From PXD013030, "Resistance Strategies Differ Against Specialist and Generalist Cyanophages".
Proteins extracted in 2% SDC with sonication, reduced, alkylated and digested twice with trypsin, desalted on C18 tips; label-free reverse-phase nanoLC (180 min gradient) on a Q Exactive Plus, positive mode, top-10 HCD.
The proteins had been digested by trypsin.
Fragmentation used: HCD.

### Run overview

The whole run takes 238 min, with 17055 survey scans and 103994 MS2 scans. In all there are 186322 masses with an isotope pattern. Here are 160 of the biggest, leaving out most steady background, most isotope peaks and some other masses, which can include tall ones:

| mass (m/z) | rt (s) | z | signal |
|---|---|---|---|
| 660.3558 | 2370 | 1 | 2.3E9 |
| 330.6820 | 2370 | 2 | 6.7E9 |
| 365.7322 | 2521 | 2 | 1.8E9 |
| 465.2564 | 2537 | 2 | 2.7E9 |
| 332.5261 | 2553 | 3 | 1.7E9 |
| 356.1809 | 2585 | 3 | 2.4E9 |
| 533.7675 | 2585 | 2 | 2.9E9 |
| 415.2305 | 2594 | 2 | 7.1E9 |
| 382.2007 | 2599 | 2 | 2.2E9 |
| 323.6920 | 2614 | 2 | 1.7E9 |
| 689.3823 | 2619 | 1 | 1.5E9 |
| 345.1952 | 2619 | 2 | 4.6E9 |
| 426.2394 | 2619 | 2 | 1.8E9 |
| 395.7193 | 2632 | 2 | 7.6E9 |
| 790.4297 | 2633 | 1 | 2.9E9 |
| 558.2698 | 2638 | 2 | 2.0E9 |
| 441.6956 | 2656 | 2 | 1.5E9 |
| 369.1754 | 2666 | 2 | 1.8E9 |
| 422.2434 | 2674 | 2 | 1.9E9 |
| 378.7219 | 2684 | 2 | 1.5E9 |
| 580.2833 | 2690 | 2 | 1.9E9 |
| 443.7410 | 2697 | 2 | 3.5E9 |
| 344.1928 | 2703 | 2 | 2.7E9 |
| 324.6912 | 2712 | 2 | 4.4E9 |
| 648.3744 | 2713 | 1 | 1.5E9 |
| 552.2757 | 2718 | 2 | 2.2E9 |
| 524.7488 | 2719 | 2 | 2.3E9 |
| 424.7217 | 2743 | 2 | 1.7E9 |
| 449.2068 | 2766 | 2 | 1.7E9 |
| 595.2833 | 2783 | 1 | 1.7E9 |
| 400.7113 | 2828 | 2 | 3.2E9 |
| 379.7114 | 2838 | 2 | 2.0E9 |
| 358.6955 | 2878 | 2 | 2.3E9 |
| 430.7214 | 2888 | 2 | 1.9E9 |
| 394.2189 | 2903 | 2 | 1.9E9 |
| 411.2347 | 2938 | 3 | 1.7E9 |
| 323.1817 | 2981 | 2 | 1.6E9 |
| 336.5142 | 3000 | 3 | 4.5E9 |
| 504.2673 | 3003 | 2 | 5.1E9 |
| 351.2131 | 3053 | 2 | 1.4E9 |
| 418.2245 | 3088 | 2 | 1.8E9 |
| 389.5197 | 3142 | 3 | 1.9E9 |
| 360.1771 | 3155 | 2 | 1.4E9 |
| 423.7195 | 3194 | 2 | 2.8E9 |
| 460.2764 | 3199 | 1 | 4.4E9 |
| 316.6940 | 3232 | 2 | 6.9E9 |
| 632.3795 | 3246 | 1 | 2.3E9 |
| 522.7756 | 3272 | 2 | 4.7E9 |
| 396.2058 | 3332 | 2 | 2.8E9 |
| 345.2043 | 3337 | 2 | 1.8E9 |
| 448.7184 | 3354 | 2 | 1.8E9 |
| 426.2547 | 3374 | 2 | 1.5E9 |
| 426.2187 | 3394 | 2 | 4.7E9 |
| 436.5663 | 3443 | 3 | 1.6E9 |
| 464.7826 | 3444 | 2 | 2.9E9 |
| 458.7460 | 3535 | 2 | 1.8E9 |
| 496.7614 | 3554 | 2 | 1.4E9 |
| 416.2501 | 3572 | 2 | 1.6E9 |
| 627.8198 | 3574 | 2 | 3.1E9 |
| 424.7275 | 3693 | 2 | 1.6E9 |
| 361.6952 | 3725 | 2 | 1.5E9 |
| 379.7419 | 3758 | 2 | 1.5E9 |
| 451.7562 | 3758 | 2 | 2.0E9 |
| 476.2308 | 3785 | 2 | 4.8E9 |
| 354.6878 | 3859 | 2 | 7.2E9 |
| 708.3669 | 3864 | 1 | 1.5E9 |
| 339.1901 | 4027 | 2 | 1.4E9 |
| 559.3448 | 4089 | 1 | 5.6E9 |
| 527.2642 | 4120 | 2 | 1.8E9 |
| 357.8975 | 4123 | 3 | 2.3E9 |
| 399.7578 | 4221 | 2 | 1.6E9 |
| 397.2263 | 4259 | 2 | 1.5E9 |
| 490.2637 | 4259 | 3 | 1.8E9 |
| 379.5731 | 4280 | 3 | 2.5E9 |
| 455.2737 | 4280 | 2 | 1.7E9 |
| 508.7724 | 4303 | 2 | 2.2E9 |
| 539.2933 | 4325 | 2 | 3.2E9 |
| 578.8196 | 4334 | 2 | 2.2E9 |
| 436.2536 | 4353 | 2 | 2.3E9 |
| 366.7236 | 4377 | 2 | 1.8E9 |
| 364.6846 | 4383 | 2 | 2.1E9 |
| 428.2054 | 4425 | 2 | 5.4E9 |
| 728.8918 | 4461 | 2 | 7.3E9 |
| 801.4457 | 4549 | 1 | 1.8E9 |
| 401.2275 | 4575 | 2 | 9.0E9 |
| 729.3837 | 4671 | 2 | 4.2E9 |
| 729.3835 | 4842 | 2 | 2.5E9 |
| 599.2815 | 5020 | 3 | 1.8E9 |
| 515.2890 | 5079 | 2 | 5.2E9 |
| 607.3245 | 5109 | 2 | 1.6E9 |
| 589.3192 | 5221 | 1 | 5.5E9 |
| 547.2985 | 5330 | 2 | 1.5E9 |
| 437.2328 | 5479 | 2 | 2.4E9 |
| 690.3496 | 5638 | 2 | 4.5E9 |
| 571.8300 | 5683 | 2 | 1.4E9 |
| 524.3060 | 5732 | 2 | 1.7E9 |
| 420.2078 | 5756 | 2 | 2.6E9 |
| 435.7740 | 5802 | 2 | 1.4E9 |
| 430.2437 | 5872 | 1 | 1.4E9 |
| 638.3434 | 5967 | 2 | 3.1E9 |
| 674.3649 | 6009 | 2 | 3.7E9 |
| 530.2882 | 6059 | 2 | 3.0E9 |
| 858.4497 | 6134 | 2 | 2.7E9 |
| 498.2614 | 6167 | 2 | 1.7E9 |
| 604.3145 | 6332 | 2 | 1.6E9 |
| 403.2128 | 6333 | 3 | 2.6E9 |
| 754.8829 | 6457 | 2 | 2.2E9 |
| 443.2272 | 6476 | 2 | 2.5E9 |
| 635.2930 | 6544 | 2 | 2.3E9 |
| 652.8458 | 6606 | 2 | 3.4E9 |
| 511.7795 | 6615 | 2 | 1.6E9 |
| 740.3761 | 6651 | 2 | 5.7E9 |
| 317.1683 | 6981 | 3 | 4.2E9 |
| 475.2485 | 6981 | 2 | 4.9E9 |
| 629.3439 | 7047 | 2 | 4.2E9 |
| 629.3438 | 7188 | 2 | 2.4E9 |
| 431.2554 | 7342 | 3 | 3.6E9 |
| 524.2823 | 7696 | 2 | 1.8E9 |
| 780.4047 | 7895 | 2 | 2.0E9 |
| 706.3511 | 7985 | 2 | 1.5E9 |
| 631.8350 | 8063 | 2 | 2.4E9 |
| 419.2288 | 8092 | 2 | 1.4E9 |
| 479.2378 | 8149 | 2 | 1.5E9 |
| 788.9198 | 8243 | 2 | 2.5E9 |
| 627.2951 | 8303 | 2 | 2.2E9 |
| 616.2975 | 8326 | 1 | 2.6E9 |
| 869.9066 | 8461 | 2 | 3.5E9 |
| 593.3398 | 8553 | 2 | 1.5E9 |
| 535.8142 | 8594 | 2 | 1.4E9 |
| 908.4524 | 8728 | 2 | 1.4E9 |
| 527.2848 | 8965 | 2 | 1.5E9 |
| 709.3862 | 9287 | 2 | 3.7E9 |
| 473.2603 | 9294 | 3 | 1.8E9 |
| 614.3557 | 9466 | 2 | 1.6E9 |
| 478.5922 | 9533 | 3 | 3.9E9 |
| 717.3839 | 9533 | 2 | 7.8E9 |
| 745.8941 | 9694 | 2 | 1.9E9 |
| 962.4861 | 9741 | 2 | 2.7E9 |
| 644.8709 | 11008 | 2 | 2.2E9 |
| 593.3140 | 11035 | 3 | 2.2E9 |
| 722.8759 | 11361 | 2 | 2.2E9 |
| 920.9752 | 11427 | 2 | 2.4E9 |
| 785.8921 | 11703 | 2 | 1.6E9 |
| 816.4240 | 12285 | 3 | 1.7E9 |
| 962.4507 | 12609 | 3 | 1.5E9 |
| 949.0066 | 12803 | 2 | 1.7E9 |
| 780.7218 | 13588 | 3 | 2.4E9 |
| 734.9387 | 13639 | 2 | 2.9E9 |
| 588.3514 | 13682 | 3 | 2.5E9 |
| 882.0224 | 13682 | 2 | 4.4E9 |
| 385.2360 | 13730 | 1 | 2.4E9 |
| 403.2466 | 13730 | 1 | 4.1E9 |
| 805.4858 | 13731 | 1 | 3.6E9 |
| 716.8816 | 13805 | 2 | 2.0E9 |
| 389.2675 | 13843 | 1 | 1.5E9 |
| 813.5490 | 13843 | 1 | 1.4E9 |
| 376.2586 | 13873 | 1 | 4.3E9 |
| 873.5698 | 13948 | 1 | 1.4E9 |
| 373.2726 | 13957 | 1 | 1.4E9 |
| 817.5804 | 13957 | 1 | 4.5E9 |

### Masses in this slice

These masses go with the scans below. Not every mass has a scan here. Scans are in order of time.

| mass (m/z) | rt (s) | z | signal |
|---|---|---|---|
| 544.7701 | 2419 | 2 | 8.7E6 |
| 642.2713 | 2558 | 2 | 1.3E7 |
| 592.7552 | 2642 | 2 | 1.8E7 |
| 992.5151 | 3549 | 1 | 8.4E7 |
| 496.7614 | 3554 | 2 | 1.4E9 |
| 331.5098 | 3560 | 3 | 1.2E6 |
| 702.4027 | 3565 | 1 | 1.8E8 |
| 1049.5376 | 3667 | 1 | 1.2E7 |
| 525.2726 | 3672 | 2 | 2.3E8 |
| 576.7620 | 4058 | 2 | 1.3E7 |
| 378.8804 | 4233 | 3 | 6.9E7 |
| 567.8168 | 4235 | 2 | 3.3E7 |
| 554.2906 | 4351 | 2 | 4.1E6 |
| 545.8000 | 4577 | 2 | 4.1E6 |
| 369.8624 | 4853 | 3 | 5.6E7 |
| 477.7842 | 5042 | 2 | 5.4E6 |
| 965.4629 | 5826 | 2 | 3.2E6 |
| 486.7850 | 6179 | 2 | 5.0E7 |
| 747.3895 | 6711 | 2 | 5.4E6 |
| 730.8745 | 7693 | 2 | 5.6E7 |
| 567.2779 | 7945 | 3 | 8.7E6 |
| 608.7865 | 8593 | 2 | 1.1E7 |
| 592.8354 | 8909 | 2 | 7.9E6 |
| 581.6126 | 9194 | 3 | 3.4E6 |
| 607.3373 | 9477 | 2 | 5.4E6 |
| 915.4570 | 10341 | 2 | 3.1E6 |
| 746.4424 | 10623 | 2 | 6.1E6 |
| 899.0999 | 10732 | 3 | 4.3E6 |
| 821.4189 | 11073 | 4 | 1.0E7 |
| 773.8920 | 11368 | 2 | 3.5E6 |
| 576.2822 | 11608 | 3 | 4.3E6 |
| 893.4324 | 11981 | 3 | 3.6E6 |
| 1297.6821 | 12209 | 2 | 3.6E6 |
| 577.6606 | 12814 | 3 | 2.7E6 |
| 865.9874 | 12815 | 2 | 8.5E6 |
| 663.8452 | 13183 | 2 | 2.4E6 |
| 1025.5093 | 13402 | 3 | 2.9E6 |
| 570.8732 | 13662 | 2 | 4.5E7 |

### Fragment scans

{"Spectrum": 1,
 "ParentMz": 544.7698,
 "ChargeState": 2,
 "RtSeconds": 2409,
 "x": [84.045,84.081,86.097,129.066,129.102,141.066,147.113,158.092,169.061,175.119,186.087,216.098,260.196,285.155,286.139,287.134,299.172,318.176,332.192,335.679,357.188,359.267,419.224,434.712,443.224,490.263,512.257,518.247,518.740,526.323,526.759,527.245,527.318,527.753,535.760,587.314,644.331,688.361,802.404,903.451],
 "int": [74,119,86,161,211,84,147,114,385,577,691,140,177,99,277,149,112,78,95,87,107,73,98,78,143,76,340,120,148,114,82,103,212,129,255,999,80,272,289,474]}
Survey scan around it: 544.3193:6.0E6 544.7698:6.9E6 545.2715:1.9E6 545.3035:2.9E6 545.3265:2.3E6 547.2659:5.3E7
Shortlist: {"GQTNTPASGGAK": "99%"}
Fragment ions:
  587.314 y7+
  186.087 b2+
  903.451 y10+
  169.061 b2-NH3+
  802.404 y9+
  688.361 y8+
  535.760 precursor-H2O++
  129.102 y1-H2O+
  129.066 int GA
  287.134 b3+
  147.113 y1+
  443.224 y10-H2O++
  216.098 int TN
  84.081 Imm-K-NH3
  158.092 a2+
  285.155 y7-H2O++
  419.224 y5+
  332.192 y4+
  335.679 y8-H2O++
  490.263 y6+
  84.045 Imm-Q-NH3

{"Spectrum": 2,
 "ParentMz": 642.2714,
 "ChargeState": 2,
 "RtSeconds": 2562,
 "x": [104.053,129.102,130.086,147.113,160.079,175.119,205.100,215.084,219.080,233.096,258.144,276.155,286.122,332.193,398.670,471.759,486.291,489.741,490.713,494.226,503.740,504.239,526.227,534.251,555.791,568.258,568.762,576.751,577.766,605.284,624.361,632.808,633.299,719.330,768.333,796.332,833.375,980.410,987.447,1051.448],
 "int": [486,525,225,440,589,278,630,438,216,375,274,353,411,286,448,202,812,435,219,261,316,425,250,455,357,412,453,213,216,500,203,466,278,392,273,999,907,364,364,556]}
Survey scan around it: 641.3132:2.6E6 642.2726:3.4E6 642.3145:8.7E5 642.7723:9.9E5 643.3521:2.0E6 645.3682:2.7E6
Shortlist: {"MTAM(+15.99)NNASDNAK": "99%"}
Fragment ions:
  833.375 y8+
  205.100 a2+
  1051.448 y10+
  129.102 y1-H2O+
  605.284 y6+
  104.053 Imm-M
  534.251 y5+
  147.113 y1+
  215.084 b2-H2O+
  286.122 b3-H2O+
  719.330 y7+
  233.096 b2+
  987.447 y10-CH4SO+
  980.410 y9+
  332.193 y3+
  494.226 y10-CH4SO++
  526.227 y10++
  130.086 y1-NH3+
  490.713 y9++
  219.080 int AM(+15.99)
  576.751 y11++

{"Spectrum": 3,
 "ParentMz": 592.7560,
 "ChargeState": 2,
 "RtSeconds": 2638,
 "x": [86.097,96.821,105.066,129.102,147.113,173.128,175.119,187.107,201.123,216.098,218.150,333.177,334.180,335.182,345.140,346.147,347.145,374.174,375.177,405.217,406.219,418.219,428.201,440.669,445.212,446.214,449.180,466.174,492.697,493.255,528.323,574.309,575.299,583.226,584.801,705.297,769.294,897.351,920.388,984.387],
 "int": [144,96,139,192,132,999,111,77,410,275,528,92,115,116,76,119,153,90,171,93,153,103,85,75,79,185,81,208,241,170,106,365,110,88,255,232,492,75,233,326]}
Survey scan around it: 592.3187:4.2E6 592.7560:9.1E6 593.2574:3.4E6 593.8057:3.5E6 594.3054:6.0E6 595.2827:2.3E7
Shortlist: {"SISQGEM(+15.99)M(+15.99)NR": "99%"}
Fragment ions:
  173.128 a2+
  769.294 y6+
  201.123 b2+
  984.387 y8+
  492.697 y8++
  920.388 y8-CH4SO+
  705.297 y6-CH4SO+
  86.097 Imm-L/I
  175.119 y1+
  583.226 y4+
  449.180 y7++
  440.669 y7-NH3++
  897.351 y7+

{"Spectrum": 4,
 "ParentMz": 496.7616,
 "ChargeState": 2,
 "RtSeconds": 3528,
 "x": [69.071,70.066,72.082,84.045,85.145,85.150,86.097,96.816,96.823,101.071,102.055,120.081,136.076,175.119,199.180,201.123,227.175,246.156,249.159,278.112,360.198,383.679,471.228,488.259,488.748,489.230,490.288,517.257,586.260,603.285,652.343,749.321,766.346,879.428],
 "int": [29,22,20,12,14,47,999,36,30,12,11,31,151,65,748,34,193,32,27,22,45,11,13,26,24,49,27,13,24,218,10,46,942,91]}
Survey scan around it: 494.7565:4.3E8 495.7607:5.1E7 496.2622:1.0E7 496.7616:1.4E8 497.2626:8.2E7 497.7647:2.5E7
Shortlist: {"IIYNENAR": "99%"}
Fragment ions:
  86.097 Imm-L/I
  766.346 y6+
  199.180 a2+
  603.285 y5+
  227.175 b2+
  136.076 Imm-Y
  879.428 y7+
  175.119 y1+
  749.321 y6-NH3+
  360.198 y3+
  246.156 y2+
  586.260 y5-NH3+
  278.112 int YN
  471.228 y4-H2O+
  84.045 Imm-E-H2O
  383.679 y6++
  102.055 Imm-E

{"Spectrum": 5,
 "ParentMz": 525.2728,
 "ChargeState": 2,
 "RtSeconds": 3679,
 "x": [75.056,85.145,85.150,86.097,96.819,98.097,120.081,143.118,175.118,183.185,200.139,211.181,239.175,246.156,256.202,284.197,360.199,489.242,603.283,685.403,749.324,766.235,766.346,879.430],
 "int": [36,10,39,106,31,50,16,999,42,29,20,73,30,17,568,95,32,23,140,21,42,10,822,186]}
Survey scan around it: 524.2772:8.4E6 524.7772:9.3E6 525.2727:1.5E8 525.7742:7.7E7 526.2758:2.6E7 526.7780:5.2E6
Relative to scan 4, the neutral mass is about 57.02 Da heavier. Shared peaks include scan 4's y1+, y2+, y3+, y5+, y6+ and y7+. Moved by the same mass: that scan's b2+ to 284.197.
Shortlist: {"(+57.02)-IIYNENAR": "85%", "anything else": "15%"}
Fragment ions:
  143.118 a1+
  766.346 y6+
  256.202 a2+
  879.430 y7+
  603.283 y5+
  86.097 Imm-L/I
  284.197 b2+
  175.118 y1+
  749.324 y6-NH3+
  360.199 y3+
  489.242 y4+
  246.156 y2+

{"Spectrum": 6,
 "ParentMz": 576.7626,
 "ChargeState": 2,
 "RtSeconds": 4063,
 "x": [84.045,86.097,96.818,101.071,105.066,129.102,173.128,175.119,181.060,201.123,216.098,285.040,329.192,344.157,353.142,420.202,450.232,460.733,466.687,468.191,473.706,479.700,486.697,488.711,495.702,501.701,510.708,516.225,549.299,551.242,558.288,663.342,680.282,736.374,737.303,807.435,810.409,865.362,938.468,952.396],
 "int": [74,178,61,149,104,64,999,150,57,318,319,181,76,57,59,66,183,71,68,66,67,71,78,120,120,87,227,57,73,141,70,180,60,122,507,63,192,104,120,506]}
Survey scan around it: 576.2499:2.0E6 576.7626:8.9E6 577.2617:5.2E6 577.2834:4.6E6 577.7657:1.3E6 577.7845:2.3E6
Relative to scan 3, the neutral mass is about 31.99 Da lighter. Shared peaks include scan 3's b2+ and y1+. Moved by the same mass: that scan's y4+ to 551.242, y6+ to 737.303, y7+ to 865.362, y8+ to 952.396.
Shortlist: {"SISQGEMMNR": "99%"}
Fragment ions:
  173.128 a2+
  737.303 y6+
  952.396 y8+
  201.123 b2+
  86.097 Imm-L/I
  175.119 y1+
  101.071 Imm-Q
  551.242 y4+
  865.362 y7+
  84.045 Imm-E-H2O
  468.191 y8-NH3++
  420.202 y3+
  680.282 y5+
Likely also present: TNQFNVSTSR (2+), giving b2+ 216.098, b3+ 344.157, y4+ 450.232, y5+ 549.299, y6+ 663.342, y7+ 810.409, y8+ 938.468

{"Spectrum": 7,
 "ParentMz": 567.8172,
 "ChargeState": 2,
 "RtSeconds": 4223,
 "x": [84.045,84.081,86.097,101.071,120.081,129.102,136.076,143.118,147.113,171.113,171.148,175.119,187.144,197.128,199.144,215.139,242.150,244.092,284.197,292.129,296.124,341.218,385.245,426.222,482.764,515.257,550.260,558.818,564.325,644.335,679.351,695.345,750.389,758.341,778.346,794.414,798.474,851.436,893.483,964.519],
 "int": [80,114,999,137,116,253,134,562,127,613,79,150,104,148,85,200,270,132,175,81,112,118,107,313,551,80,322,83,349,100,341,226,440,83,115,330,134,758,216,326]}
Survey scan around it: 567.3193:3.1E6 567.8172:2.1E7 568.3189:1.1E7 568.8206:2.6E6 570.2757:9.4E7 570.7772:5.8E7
Shortlist: {"AVITADGGFRK": "99%"}
Fragment ions:
  86.097 Imm-L/I
  851.436 y8+
  171.113 b2+
  143.118 a2+
  482.764 y9++
  750.389 y7+
  564.325 y5+
  679.351 y6+
  964.519 y9+
  426.222 y8++
  129.102 y1-H2O+
  215.139 int IT
  284.197 b3+
  197.128 int IT-H2O
  244.092 int ADG
  147.113 y1+
  120.081 Imm-F
  84.081 Imm-K-NH3
  385.245 b4+
  187.144 int IT-CO

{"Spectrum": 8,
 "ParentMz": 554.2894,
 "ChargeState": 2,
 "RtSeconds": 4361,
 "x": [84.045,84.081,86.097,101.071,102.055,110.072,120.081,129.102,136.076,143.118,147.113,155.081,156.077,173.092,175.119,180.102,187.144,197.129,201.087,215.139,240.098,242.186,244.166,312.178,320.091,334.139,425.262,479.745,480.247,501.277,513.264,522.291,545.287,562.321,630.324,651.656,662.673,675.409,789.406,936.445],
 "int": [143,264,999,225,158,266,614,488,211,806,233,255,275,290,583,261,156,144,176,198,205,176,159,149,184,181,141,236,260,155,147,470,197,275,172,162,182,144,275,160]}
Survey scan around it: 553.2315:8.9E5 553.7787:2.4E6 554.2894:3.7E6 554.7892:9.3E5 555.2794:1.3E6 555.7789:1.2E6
Shortlist: {"N(+0.98)GM(+15.99)LLHIHR": "95%"}
Fragment ions:
  86.097 Imm-L/I
  175.119 y1+
  522.291 precursor-CH4SO++
  562.321 y4+
  110.072 Imm-H
  545.287 precursor-H2O++
  320.091 b3+
  312.178 y2+
  675.409 y5+
  425.262 y3+

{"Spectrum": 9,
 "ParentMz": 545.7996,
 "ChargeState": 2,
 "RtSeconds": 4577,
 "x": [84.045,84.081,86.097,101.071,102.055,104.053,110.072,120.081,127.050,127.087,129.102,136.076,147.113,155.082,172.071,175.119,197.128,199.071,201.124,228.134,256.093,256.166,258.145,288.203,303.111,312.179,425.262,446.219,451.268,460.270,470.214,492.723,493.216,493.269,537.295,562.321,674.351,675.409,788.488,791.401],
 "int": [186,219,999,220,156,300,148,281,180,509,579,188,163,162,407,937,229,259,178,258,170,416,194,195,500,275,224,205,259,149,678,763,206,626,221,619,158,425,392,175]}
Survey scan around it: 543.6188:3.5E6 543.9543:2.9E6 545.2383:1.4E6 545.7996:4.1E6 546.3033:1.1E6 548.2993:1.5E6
Against scan 8, this peptide measures about 16.98 Da lighter. Recurring here: that scan's y1+, y2+, y3+, y4+ and y5+. Moved by the same mass: that scan's b3+ to 303.111.
Shortlist: {"NGMLLHIHR": "99%"}
Fragment ions:
  86.097 Imm-L/I
  175.119 y1+
  562.321 y4+
  303.111 b3+
  675.409 y5+
  172.071 b2+
  788.488 y6+
  104.053 Imm-M
  312.179 y2+
  425.262 y3+
  460.270 y7++
  110.072 Imm-H

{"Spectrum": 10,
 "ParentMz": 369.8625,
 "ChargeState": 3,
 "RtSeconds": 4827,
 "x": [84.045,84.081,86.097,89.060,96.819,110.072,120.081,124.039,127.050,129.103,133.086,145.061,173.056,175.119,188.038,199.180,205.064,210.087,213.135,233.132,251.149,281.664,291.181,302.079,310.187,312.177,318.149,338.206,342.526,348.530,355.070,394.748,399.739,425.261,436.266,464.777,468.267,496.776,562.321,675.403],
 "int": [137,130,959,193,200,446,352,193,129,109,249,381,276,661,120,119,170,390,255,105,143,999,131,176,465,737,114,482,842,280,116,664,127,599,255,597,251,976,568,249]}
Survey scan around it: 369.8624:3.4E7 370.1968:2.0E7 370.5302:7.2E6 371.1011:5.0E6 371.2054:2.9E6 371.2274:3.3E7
Same neutral mass as scan 8, in a different charge state, but 8 min later. Recurring here: that scan's y1+, y2+, y3+, y4+ and y5+.
Shortlist: {"N(+0.98)GM(+15.99)LLHIHR": "99%"}
Fragment ions:
  281.664 y4++
  496.776 y8++
  86.097 Imm-L/I
  312.177 y2+
  394.748 y6++
  175.119 y1+
  425.261 y3+
  464.777 y8-CH4SO++
  562.321 y4+
  338.206 y5++
  110.072 Imm-H
  145.061 a2+
  348.530 precursor-CH4SO+++
  173.056 b2+
  213.135 y3++
  436.266 y7-CH4SO++
  468.267 y7++
  675.403 y5+
  302.079 b3-H2O+
  205.064 int GM(+15.99)
  251.149 int LH
  318.149 int GM(+15.99)L

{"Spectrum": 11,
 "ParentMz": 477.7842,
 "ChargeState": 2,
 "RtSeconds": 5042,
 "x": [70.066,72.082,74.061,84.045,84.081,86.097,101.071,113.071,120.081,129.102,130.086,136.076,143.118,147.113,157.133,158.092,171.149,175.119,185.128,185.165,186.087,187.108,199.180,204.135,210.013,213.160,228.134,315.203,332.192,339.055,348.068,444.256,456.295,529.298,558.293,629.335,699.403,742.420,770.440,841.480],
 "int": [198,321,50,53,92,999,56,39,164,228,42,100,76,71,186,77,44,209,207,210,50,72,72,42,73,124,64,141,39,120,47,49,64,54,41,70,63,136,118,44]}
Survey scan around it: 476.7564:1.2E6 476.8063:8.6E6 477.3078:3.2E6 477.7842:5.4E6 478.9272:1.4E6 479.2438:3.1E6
Shortlist: {"LAAGIVDPAK": "99%"}
Fragment ions:
  86.097 Imm-L/I
  72.082 Imm-V
  129.102 y1-H2O+
  185.165 int IV-CO
  185.128 b2+
  70.066 Imm-P
  157.133 a2+
  315.203 y3+
  213.160 int IV
  770.440 y8+
  84.081 Imm-K-NH3
  147.113 y1+
  699.403 y7+
  529.298 y5+
  841.480 y9+
  130.086 y1-NH3+

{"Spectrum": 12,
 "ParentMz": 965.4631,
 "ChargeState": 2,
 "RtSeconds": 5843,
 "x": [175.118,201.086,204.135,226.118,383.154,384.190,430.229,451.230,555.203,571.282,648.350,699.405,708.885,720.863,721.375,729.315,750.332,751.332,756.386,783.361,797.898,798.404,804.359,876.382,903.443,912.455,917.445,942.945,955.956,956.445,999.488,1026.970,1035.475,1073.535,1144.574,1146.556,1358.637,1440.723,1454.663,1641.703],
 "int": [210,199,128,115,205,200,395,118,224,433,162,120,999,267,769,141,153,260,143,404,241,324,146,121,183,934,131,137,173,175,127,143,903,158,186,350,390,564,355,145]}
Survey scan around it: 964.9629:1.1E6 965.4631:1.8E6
Shortlist: {"LGERDPDSGELTPAGMQR with an M+1 precursor": "60%", "anything else": "40%"}
Fragment ions:
  571.282 b5+
  783.361 b7+
  1358.637 y13+
  1146.556 y11+
  175.118 y1+
  956.445 precursor-NH3++
  955.956 precursor-H2O++

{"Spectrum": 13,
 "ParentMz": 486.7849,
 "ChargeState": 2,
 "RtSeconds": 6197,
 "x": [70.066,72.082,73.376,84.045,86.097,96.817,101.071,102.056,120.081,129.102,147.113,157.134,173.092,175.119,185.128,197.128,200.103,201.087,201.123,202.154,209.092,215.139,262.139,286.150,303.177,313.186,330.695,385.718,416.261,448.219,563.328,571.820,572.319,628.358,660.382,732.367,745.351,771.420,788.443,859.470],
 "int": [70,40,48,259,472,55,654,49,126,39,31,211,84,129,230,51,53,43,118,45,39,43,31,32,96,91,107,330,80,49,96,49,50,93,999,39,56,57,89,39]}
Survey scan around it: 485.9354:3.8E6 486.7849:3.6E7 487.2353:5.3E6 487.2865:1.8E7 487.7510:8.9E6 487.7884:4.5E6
Shortlist: {"LAQPFLQR": "99%"}
Fragment ions:
  660.382 y5+
  101.071 Imm-Q
  86.097 Imm-L/I
  84.045 Imm-Q-NH3
  185.128 b2+
  157.134 a2+
  175.119 y1+
  120.081 Imm-F
  330.695 y5++
  303.177 y2+
  563.328 y4+
  313.186 b3+
  788.443 y6+
  416.261 y3+
  70.066 Imm-P
  771.420 y6-NH3+
  200.103 int AQ
  859.470 y7+
  286.150 y2-NH3+

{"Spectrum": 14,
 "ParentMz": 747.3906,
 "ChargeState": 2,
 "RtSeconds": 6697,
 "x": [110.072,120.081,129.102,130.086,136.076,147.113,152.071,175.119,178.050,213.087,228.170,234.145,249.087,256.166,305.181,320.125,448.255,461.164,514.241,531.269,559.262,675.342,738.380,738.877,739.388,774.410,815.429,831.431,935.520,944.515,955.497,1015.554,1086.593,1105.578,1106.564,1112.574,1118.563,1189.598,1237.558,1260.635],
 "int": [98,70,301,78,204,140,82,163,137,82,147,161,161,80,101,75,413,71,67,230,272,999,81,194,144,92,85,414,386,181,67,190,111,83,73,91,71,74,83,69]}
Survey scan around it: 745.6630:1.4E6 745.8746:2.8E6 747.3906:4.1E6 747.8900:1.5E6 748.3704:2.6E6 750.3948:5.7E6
Shortlist: {"(-17.03)-QPVNHPVSLYAASK": "99%"}
Fragment ions:
  935.520 y9+
  129.102 y1-H2O+
  559.262 b5+
  531.269 a5+
  136.076 Imm-Y
  738.877 precursor-NH3++
  234.145 y2+
  147.113 y1+
  305.181 y3+
  110.072 Imm-H
  738.380 precursor-H2O++
  130.086 y1-NH3+
  1189.598 b11+
  1118.563 b10+
  1260.635 b12+
  955.497 b9+

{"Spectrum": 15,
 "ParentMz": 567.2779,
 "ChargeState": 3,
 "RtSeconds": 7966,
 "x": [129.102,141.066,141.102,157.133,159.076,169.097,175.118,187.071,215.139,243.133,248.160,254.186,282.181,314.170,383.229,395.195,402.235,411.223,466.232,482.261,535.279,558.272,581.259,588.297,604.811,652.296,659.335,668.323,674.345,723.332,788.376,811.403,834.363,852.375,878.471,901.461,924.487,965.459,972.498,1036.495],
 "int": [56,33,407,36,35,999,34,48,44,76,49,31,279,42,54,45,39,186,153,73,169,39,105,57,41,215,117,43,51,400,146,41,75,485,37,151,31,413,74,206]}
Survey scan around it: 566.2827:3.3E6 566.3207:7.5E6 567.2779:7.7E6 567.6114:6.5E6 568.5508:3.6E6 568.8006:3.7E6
Shortlist: {"ADASFHFIHAEDIAR": "90%"}
Fragment ions:
  674.345 y6+
  187.071 b2+
  811.403 y7+
  604.811 y10++
  159.076 a2+
  175.118 y1+
  924.487 y8+

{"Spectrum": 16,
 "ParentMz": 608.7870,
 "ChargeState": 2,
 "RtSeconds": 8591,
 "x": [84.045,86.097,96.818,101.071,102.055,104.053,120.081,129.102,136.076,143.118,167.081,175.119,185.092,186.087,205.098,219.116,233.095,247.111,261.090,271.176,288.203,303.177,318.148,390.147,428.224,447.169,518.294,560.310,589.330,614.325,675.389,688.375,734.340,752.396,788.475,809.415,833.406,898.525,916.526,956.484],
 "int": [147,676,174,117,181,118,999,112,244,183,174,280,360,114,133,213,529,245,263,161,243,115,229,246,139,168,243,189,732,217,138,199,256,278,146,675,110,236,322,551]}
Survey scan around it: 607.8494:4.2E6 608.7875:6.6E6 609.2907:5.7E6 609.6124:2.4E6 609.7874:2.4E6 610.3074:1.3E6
Shortlist: {"EMFGYATELR": "99%"}
Fragment ions:
  120.081 Imm-F
  589.330 y5+
  86.097 Imm-L/I
  809.415 y7+
  956.484 y8+
  233.095 a2+
  175.119 y1+
  752.396 y6+
  261.090 b2+
  390.147 b3-H2O+
  136.076 Imm-Y
  288.203 y2+
  518.294 y4+
  102.055 a1+
  447.169 b4-H2O+
  271.176 y2-NH3+
  84.045 Imm-E-H2O
  205.098 int FG
  104.053 Imm-M

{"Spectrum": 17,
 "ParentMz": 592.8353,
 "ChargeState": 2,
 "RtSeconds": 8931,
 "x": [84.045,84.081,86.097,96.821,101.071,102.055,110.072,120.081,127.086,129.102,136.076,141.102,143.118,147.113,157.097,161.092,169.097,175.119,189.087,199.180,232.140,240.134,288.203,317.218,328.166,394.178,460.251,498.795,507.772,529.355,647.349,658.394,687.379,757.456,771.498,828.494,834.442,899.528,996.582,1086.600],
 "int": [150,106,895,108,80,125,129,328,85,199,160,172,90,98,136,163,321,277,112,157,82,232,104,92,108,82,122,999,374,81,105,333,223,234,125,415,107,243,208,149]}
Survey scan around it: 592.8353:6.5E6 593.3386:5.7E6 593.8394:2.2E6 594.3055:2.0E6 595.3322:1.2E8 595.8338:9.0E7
Shortlist: {"TSPAAVEQLLR": "99%"}
Fragment ions:
  498.795 y9++
  86.097 Imm-L/I
  828.494 y7+
  658.394 y5+
  169.097 int PA
  175.119 y1+
  899.528 y8+
  757.456 y6+
  240.134 int PAA
  996.582 y9+
  141.102 int PA-CO
  161.092 a2+
  84.045 Imm-E-H2O
  102.055 Imm-E
  189.087 b2+
  288.203 y2+
  101.071 Imm-Q

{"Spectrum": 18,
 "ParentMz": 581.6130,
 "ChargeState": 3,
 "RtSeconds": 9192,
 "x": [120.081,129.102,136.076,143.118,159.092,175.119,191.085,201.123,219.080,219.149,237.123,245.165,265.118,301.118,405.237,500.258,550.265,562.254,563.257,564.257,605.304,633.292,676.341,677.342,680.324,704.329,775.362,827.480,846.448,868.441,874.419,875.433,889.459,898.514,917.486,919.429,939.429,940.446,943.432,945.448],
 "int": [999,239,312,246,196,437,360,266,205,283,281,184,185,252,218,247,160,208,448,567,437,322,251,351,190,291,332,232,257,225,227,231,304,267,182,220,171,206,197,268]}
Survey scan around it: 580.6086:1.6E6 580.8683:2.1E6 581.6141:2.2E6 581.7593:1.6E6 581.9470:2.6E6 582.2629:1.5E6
Shortlist: {"HPAEQLQDFLNAM(+15.99)GR": "99%"}
Fragment ions:
  120.081 Imm-F
  564.257 y5+
  563.257 b5+
  175.119 y1+
  677.342 y6+
  676.341 b6+
  500.258 y5-CH4SO+
  875.433 y8-CH4SO+
  919.429 b8+
  939.429 y8+

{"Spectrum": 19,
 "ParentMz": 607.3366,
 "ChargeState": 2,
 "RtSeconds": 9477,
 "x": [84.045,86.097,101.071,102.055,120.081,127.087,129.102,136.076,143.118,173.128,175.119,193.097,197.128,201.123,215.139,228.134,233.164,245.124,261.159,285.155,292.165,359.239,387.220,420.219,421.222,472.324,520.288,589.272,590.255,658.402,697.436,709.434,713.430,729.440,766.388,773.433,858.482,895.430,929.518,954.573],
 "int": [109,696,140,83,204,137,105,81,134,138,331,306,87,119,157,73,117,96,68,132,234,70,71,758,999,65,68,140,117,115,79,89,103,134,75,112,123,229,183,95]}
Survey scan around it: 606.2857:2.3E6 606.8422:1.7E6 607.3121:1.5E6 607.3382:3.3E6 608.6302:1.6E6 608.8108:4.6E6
Shortlist: {"VGQAEAWLLAR": "99%"}
Fragment ions:
  86.097 Imm-L/I
  175.119 y1+
  929.518 y8+
  101.071 Imm-Q
  729.440 y6+
  285.155 b3+
  858.482 y7+
  658.402 y5+
  84.045 Imm-E-H2O
  129.102 a2+
  102.055 Imm-E
  359.239 y3+
  520.288 y9-H2O++
  472.324 y4+

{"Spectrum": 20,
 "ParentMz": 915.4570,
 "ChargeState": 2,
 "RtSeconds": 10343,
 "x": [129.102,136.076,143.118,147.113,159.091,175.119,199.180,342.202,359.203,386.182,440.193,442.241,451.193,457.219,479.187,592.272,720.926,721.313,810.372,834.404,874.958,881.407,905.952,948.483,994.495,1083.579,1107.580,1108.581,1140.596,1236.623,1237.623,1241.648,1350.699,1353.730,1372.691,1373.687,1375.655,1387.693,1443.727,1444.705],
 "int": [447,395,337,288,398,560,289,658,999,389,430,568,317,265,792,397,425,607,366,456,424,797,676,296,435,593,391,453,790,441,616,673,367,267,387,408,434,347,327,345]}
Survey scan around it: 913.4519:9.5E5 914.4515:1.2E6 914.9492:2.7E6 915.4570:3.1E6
Shortlist: {"QAWAMTGPITQGLDPSR with an M+1 precursor": "90%"}
Fragment ions:
  359.203 y3+
  1140.596 y11+
  905.952 precursor-H2O++
  1241.648 y12+
  1083.579 y10+
  175.119 y1+
  440.193 b4-NH3+
  1373.687 y13+ isotope
  159.091 Imm-W
  386.182 b3+
  1372.691 y13+
  1443.727 y14+
  457.219 b4+

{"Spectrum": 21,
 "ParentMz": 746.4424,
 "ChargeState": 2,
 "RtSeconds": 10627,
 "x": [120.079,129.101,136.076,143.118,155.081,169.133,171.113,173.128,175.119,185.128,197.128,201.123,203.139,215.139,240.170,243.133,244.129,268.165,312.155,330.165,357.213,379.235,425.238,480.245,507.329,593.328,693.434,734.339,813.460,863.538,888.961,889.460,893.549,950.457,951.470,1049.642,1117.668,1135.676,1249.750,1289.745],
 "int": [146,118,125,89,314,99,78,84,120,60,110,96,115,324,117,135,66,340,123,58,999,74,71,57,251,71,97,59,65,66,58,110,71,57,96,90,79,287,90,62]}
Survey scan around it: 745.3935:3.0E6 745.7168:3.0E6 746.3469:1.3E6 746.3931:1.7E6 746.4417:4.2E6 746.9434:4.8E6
Shortlist: {"EISLSVKPAPLPGLA": "90%"}
Fragment ions:
  357.213 y4+
  268.165 int LPG
  215.139 a2+
  155.081 int PG
  1135.676 b11+
  243.133 b2+
  312.155 b3-H2O+
  203.139 y2+
  201.123 int IS
  1049.642 y11+
  1249.750 y13+
  143.118 int GL-CO
  173.128 int IS-CO
  1117.668 b11-H2O+
  171.113 int GL
  379.235 int PAPL
  425.238 b4-H2O+
  863.538 y9+
  1289.745 b13+
  185.128 y2-H2O+
  330.165 b3+

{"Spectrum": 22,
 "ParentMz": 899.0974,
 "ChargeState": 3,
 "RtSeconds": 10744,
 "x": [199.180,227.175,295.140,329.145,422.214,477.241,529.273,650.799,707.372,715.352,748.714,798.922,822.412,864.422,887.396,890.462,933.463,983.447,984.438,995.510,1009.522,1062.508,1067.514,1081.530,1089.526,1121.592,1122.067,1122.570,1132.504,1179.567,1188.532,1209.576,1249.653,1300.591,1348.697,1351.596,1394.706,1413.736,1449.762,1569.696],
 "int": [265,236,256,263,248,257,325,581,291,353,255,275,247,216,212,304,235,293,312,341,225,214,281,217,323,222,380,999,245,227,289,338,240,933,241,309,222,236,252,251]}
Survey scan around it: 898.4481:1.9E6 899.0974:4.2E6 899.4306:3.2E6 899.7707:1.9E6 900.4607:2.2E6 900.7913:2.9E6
Shortlist: {"AEQPAGEGPM(+15.99)LLLAPAGSTGDWPEQR with an M+1 precursor": "55%", "anything else": "45%"}
Fragment ions:
  1300.591 y12+
  650.799 y12++
  715.352 y5+
  529.273 y4+
  329.145 b3+
  1132.504 y10+
  1394.706 b14+
  1062.508 y20-NH3++
  887.396 y7+

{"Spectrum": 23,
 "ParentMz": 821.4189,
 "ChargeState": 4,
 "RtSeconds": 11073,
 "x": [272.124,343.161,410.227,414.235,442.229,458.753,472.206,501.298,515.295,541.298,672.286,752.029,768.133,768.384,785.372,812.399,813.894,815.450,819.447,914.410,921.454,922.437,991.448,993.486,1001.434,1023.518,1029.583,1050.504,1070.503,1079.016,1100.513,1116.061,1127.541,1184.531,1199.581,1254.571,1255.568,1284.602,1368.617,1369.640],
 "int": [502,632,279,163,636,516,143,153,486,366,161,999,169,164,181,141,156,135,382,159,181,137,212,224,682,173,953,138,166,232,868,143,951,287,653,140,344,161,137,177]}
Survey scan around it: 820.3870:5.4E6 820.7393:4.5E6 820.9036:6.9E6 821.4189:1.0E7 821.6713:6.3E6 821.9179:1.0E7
Shortlist: {"ITHDRPVPLPGDGSTITQLGHVDDLAEAMAR": "90%"}
Fragment ions:
  752.029 y22+++
  1029.583 b9+
  1127.541 y22++
  458.753 b8++
  272.124 int AEA
  515.295 b9++
  819.447 b7+
  410.227 b7++
  1079.016 y21++
  991.448 y9+
  1023.518 y29+++
  1070.503 y21-NH3++
  1284.602 y12+
  813.894 y15++
  1050.504 y20++
Likely also present: DLNVVVSELEAC(+57.02)HR (2+), giving b3+ 343.161, b4+ 442.229, y3+ 472.206, b5+ 541.298, y5+ 672.286, y6+ 785.372, y7+ 914.410, y9+ 1100.513, y10+ 1199.581

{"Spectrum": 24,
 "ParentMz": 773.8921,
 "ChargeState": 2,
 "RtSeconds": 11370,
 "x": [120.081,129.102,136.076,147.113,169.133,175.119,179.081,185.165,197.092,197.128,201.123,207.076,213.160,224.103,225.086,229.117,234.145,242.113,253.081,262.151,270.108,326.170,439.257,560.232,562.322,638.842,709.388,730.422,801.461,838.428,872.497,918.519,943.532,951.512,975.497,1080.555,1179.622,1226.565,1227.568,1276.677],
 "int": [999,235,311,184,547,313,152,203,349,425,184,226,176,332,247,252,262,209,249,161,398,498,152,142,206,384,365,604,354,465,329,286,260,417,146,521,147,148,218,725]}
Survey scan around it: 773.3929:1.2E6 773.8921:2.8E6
Shortlist: unidentified
Part of the spectrum fits: VEAGAGAGAGIGDEAFAAAGAQLVSR (3+), giving y1+ 175.119, b2+ 229.117, y2+ 262.151, y7+ 730.422, y8+ 801.461, y9+ 872.497, y10+ 943.532, b15+ 1226.565

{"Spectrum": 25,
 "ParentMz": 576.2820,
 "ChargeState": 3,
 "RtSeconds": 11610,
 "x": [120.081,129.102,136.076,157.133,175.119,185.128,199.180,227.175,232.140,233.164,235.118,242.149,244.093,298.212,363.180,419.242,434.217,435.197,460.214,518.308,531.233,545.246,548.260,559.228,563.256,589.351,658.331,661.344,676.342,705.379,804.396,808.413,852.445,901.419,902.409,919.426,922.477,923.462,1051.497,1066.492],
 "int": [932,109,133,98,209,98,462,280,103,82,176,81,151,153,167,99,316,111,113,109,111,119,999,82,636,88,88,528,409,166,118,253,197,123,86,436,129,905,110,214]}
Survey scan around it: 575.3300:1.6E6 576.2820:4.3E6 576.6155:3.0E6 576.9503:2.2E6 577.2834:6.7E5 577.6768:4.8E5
Against scan 18, this peptide measures about 15.99 Da lighter. The peaks in common include that scan's b5+, b6+, b8+ and y1+. Moved by the same mass: that scan's y5+ to 548.260, y6+ to 661.344.
Shortlist: {"HPAEQLQDFLNAMGR": "99%"}
Fragment ions:
  548.260 y5+
  120.081 Imm-F
  563.256 b5+
  661.344 y6+
  919.426 b8+
  676.342 b6+
  434.217 y4+
  808.413 y7+
  1066.492 b9+
  175.119 y1+
  235.118 b2+
  363.180 y3+
  244.093 int QD
  901.419 b8-H2O+
  545.246 b5-H2O+
  804.396 b7+
  460.214 b8++
  531.233 y5-NH3+
  435.197 b4+
  1051.497 y9+
  232.140 y2+
  658.331 b6-H2O+
  242.149 int QL
Likely also present: LLAFDAVMLR (2+), giving b2+ 227.175, b3+ 298.212, y3+ 419.242, y4+ 518.308, y5+ 589.351, y8+ 922.477

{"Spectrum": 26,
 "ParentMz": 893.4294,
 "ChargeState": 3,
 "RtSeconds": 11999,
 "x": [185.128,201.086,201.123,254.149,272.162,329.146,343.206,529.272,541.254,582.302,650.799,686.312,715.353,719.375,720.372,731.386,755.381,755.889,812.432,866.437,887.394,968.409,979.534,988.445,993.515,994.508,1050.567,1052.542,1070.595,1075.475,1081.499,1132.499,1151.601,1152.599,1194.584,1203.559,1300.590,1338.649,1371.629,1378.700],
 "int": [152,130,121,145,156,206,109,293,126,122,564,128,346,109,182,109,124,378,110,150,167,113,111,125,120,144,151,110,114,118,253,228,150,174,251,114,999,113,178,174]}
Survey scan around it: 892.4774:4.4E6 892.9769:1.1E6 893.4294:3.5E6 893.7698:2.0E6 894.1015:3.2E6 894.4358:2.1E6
Shortlist: {"AEQPAGEGPMLLLAPAGSTGDWPEQR": "90%"}
Fragment ions:
  1300.590 y12+
  650.799 y12++
  715.353 y5+
  529.272 y4+
  1081.499 b11+
  1194.584 b12+
  1132.499 y10+
  329.146 b3+
  1371.629 y13+
  1378.700 b14+
  887.394 y7+
  185.128 int LA
  201.086 b2+
  686.312 y13++
  988.445 y8+
  1075.475 y9+
  968.409 b10+

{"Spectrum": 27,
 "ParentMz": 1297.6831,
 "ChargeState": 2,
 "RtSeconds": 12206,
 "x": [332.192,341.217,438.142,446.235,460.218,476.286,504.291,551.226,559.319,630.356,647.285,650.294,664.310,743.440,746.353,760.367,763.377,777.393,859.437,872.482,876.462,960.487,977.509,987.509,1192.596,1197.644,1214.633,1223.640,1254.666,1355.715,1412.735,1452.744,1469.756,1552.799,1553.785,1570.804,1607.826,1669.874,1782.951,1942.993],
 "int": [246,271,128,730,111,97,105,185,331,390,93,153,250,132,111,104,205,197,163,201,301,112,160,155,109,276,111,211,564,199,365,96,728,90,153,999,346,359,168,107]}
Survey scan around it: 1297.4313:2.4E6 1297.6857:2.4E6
Shortlist: unassigned

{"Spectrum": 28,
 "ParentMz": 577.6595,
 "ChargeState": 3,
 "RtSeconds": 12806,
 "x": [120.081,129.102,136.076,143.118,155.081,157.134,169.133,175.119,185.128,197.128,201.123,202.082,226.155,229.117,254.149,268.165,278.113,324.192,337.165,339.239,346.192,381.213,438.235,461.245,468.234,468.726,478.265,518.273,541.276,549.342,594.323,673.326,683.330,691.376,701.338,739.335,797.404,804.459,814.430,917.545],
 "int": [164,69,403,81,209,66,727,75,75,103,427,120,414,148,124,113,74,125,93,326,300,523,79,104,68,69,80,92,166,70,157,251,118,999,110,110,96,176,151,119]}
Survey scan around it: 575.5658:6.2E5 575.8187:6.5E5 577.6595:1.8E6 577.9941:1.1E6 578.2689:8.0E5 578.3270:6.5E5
Shortlist: {"DILNSSAIILPGVGSFK": "99%"}
Fragment ions:
  691.376 y7+
  381.213 y3+
  201.123 a2+
  346.192 y7++
  155.081 int PG
  804.459 y8+
  120.081 Imm-F
  594.323 y6+
  814.430 b8+
  229.117 b2+
  324.192 b3-H2O+
  254.149 int PGV
  202.082 int NS
  917.545 y9+
  683.330 b7-H2O+
  268.165 int LPG
  701.338 b7+
  797.404 b8-NH3+
  438.235 y4+
  185.128 int AI
  129.102 y1-H2O+
  157.134 int AI-CO

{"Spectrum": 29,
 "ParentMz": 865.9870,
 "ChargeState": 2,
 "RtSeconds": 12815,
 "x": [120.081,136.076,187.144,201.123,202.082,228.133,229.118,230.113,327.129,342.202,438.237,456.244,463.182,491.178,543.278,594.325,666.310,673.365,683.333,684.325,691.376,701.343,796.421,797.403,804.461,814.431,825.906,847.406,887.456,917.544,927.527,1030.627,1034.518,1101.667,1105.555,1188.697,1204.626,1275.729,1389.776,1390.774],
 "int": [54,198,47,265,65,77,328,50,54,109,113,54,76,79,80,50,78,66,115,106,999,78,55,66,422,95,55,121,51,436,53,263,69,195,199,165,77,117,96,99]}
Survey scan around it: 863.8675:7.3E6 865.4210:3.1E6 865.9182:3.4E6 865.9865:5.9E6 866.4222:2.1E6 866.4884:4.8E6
Same neutral mass as scan 28, at another charge and at about the same time. Shared peaks include scan 28's b2+, b7+, b8+, y4+, y6+, y7+, y8+ and y9+.
Shortlist: {"DILNSSAIILPGVGSFK": "99%"}
Fragment ions:
  691.376 y7+
  917.544 y9+
  804.461 y8+
  229.118 b2+
  201.123 a2+
  1030.627 y10+
  1101.667 y11+
  1188.697 y12+
  1275.729 y13+
  683.333 b7-H2O+
  438.237 y4+
  342.202 b3+
  684.325 b7-NH3+
  1390.774 y14+ isotope
  1389.776 y14+
  814.431 b8+
  543.278 b5+
  701.343 b7+
  228.133 int LN
  673.365 y7-H2O+
  797.403 b8-NH3+
  202.082 int NS
  796.421 b8-H2O+
  456.244 b4+
  120.081 Imm-F
  594.325 y6+

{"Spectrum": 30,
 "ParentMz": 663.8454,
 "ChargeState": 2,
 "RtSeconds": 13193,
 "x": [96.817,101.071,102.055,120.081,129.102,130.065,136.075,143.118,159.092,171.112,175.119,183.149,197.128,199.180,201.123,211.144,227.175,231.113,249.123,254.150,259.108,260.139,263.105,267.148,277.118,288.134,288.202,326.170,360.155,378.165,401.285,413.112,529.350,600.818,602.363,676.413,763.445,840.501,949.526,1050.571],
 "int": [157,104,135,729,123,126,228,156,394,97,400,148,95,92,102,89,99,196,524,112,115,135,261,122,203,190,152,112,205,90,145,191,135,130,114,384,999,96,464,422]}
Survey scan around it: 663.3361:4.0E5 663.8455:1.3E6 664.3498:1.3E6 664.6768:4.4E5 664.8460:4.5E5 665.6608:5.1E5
Shortlist: {"EFTWSFQLLR": "99%"}
Fragment ions:
  763.445 y6+
  120.081 Imm-F
  249.123 a2+
  949.526 y7+
  1050.571 y8+
  175.119 y1+
  159.092 Imm-W
  676.413 y5+
  360.155 b3-H2O+
  277.118 b2+
  288.134 int TW
  288.202 y2+
  401.285 y3+
  529.350 y4+
  102.055 a1+
  260.139 int TW-CO
  259.108 b2-H2O+
  101.071 Imm-Q
  227.175 int LL
  199.180 int LL-CO
  378.165 b3+

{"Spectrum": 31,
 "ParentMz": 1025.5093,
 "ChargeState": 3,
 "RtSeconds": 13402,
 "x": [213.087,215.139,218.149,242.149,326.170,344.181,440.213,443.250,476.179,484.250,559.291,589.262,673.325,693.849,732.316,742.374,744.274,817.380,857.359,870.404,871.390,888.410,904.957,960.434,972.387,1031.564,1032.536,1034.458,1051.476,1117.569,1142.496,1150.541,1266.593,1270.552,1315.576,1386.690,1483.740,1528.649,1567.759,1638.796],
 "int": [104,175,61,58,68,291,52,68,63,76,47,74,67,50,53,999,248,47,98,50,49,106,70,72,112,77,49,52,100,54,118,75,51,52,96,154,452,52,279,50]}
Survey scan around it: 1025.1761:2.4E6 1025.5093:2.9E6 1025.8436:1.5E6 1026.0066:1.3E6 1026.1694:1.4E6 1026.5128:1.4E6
Shortlist: {"TMNEIVEAYVNPDLPPEEWDTAQLVAK with an M+2 precursor": "85%", "anything else": "15%"}
Fragment ions:
  742.374 y13++
  1483.740 y13+
  1386.690 y12+
  888.410 b8+
  213.087 int PD
  1051.476 b9+
  1150.541 b10+
  589.262 b5+
  904.957 y16++
  326.170 int PDL
  476.179 b4+
  218.149 y2+
  242.149 int QL
  440.213 int NPDL
  1034.458 b9-NH3+
  693.849 y12++
  870.404 b8-H2O+
  871.390 b8-NH3+
  817.380 b7+

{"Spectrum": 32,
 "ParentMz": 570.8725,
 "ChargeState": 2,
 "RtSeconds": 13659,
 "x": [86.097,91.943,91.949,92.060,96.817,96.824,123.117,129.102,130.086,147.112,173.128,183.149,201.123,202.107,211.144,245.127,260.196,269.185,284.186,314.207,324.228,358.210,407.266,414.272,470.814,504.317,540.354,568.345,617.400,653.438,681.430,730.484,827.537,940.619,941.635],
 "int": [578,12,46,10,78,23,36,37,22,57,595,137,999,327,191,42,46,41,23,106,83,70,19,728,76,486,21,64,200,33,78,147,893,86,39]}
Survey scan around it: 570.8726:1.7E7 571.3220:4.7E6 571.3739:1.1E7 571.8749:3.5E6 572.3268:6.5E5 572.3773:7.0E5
Shortlist: {"SLLPLLPFLK": "99%"}
Fragment ions:
  201.123 b2+
  827.537 y7+
  414.272 y7++
  173.128 a2+
  86.097 Imm-L/I
  504.317 y4+
  617.400 y5+
  211.144 int LP
  730.484 y6+
  183.149 int LP-CO
  314.207 b3+
  940.619 y8+
  324.228 int LLP
  681.430 int PLLPFL
  470.814 y8++
  358.210 int LPF
  568.345 int PLLPF
  147.112 y1+
  260.196 y2+
  245.127 int PF
  129.102 y1-H2O+
  130.086 y1-NH3+
  407.266 y3+

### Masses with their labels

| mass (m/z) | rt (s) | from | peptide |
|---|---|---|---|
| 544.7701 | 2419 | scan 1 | GQTNTPASGGAK |
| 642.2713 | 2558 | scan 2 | MTAM(+15.99)NNASDNAK |
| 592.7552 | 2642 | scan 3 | SISQGEM(+15.99)M(+15.99)NR |
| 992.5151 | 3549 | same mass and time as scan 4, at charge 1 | IIYNENAR |
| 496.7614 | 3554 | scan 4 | IIYNENAR |
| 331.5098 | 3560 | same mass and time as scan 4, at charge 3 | IIYNENAR |
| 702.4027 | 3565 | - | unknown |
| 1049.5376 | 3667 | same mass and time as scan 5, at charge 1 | (+57.02)-IIYNENAR |
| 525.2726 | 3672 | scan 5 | (+57.02)-IIYNENAR |
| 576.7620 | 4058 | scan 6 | SISQGEMMNR |
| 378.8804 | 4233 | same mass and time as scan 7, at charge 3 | AVITADGGFRK |
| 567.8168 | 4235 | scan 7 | AVITADGGFRK |
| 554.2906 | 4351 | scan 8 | N(+0.98)GM(+15.99)LLHIHR |
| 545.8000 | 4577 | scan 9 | NGMLLHIHR |
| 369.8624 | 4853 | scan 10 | N(+0.98)GM(+15.99)LLHIHR |
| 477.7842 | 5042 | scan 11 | LAAGIVDPAK |
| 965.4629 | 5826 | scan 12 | LGERDPDSGELTPAGMQR with an M+1 precursor (uncertain) |
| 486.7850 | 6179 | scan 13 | LAQPFLQR |
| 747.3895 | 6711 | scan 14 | (-17.03)-QPVNHPVSLYAASK |
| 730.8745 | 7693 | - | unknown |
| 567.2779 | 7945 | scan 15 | ADASFHFIHAEDIAR |
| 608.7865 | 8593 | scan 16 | EMFGYATELR |
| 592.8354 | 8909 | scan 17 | TSPAAVEQLLR |
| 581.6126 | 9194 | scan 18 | HPAEQLQDFLNAM(+15.99)GR |
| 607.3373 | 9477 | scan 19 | VGQAEAWLLAR |
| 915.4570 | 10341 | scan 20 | QAWAMTGPITQGLDPSR with an M+1 precursor |
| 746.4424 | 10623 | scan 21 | EISLSVKPAPLPGLA |
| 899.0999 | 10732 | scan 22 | AEQPAGEGPM(+15.99)LLLAPAGSTGDWPEQR with an M+1 precursor (uncertain) |
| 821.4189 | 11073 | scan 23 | ITHDRPVPLPGDGSTITQLGHVDDLAEAMAR |
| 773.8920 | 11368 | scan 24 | unknown |
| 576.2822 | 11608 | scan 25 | HPAEQLQDFLNAMGR |
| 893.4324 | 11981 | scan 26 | AEQPAGEGPMLLLAPAGSTGDWPEQR |
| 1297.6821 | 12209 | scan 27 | unknown |
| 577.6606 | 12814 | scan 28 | DILNSSAIILPGVGSFK |
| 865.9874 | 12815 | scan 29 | DILNSSAIILPGVGSFK |
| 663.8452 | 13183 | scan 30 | EFTWSFQLLR |
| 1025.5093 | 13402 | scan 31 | TMNEIVEAYVNPDLPPEEWDTAQLVAK with an M+2 precursor |
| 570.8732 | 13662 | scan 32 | SLLPLLPFLK |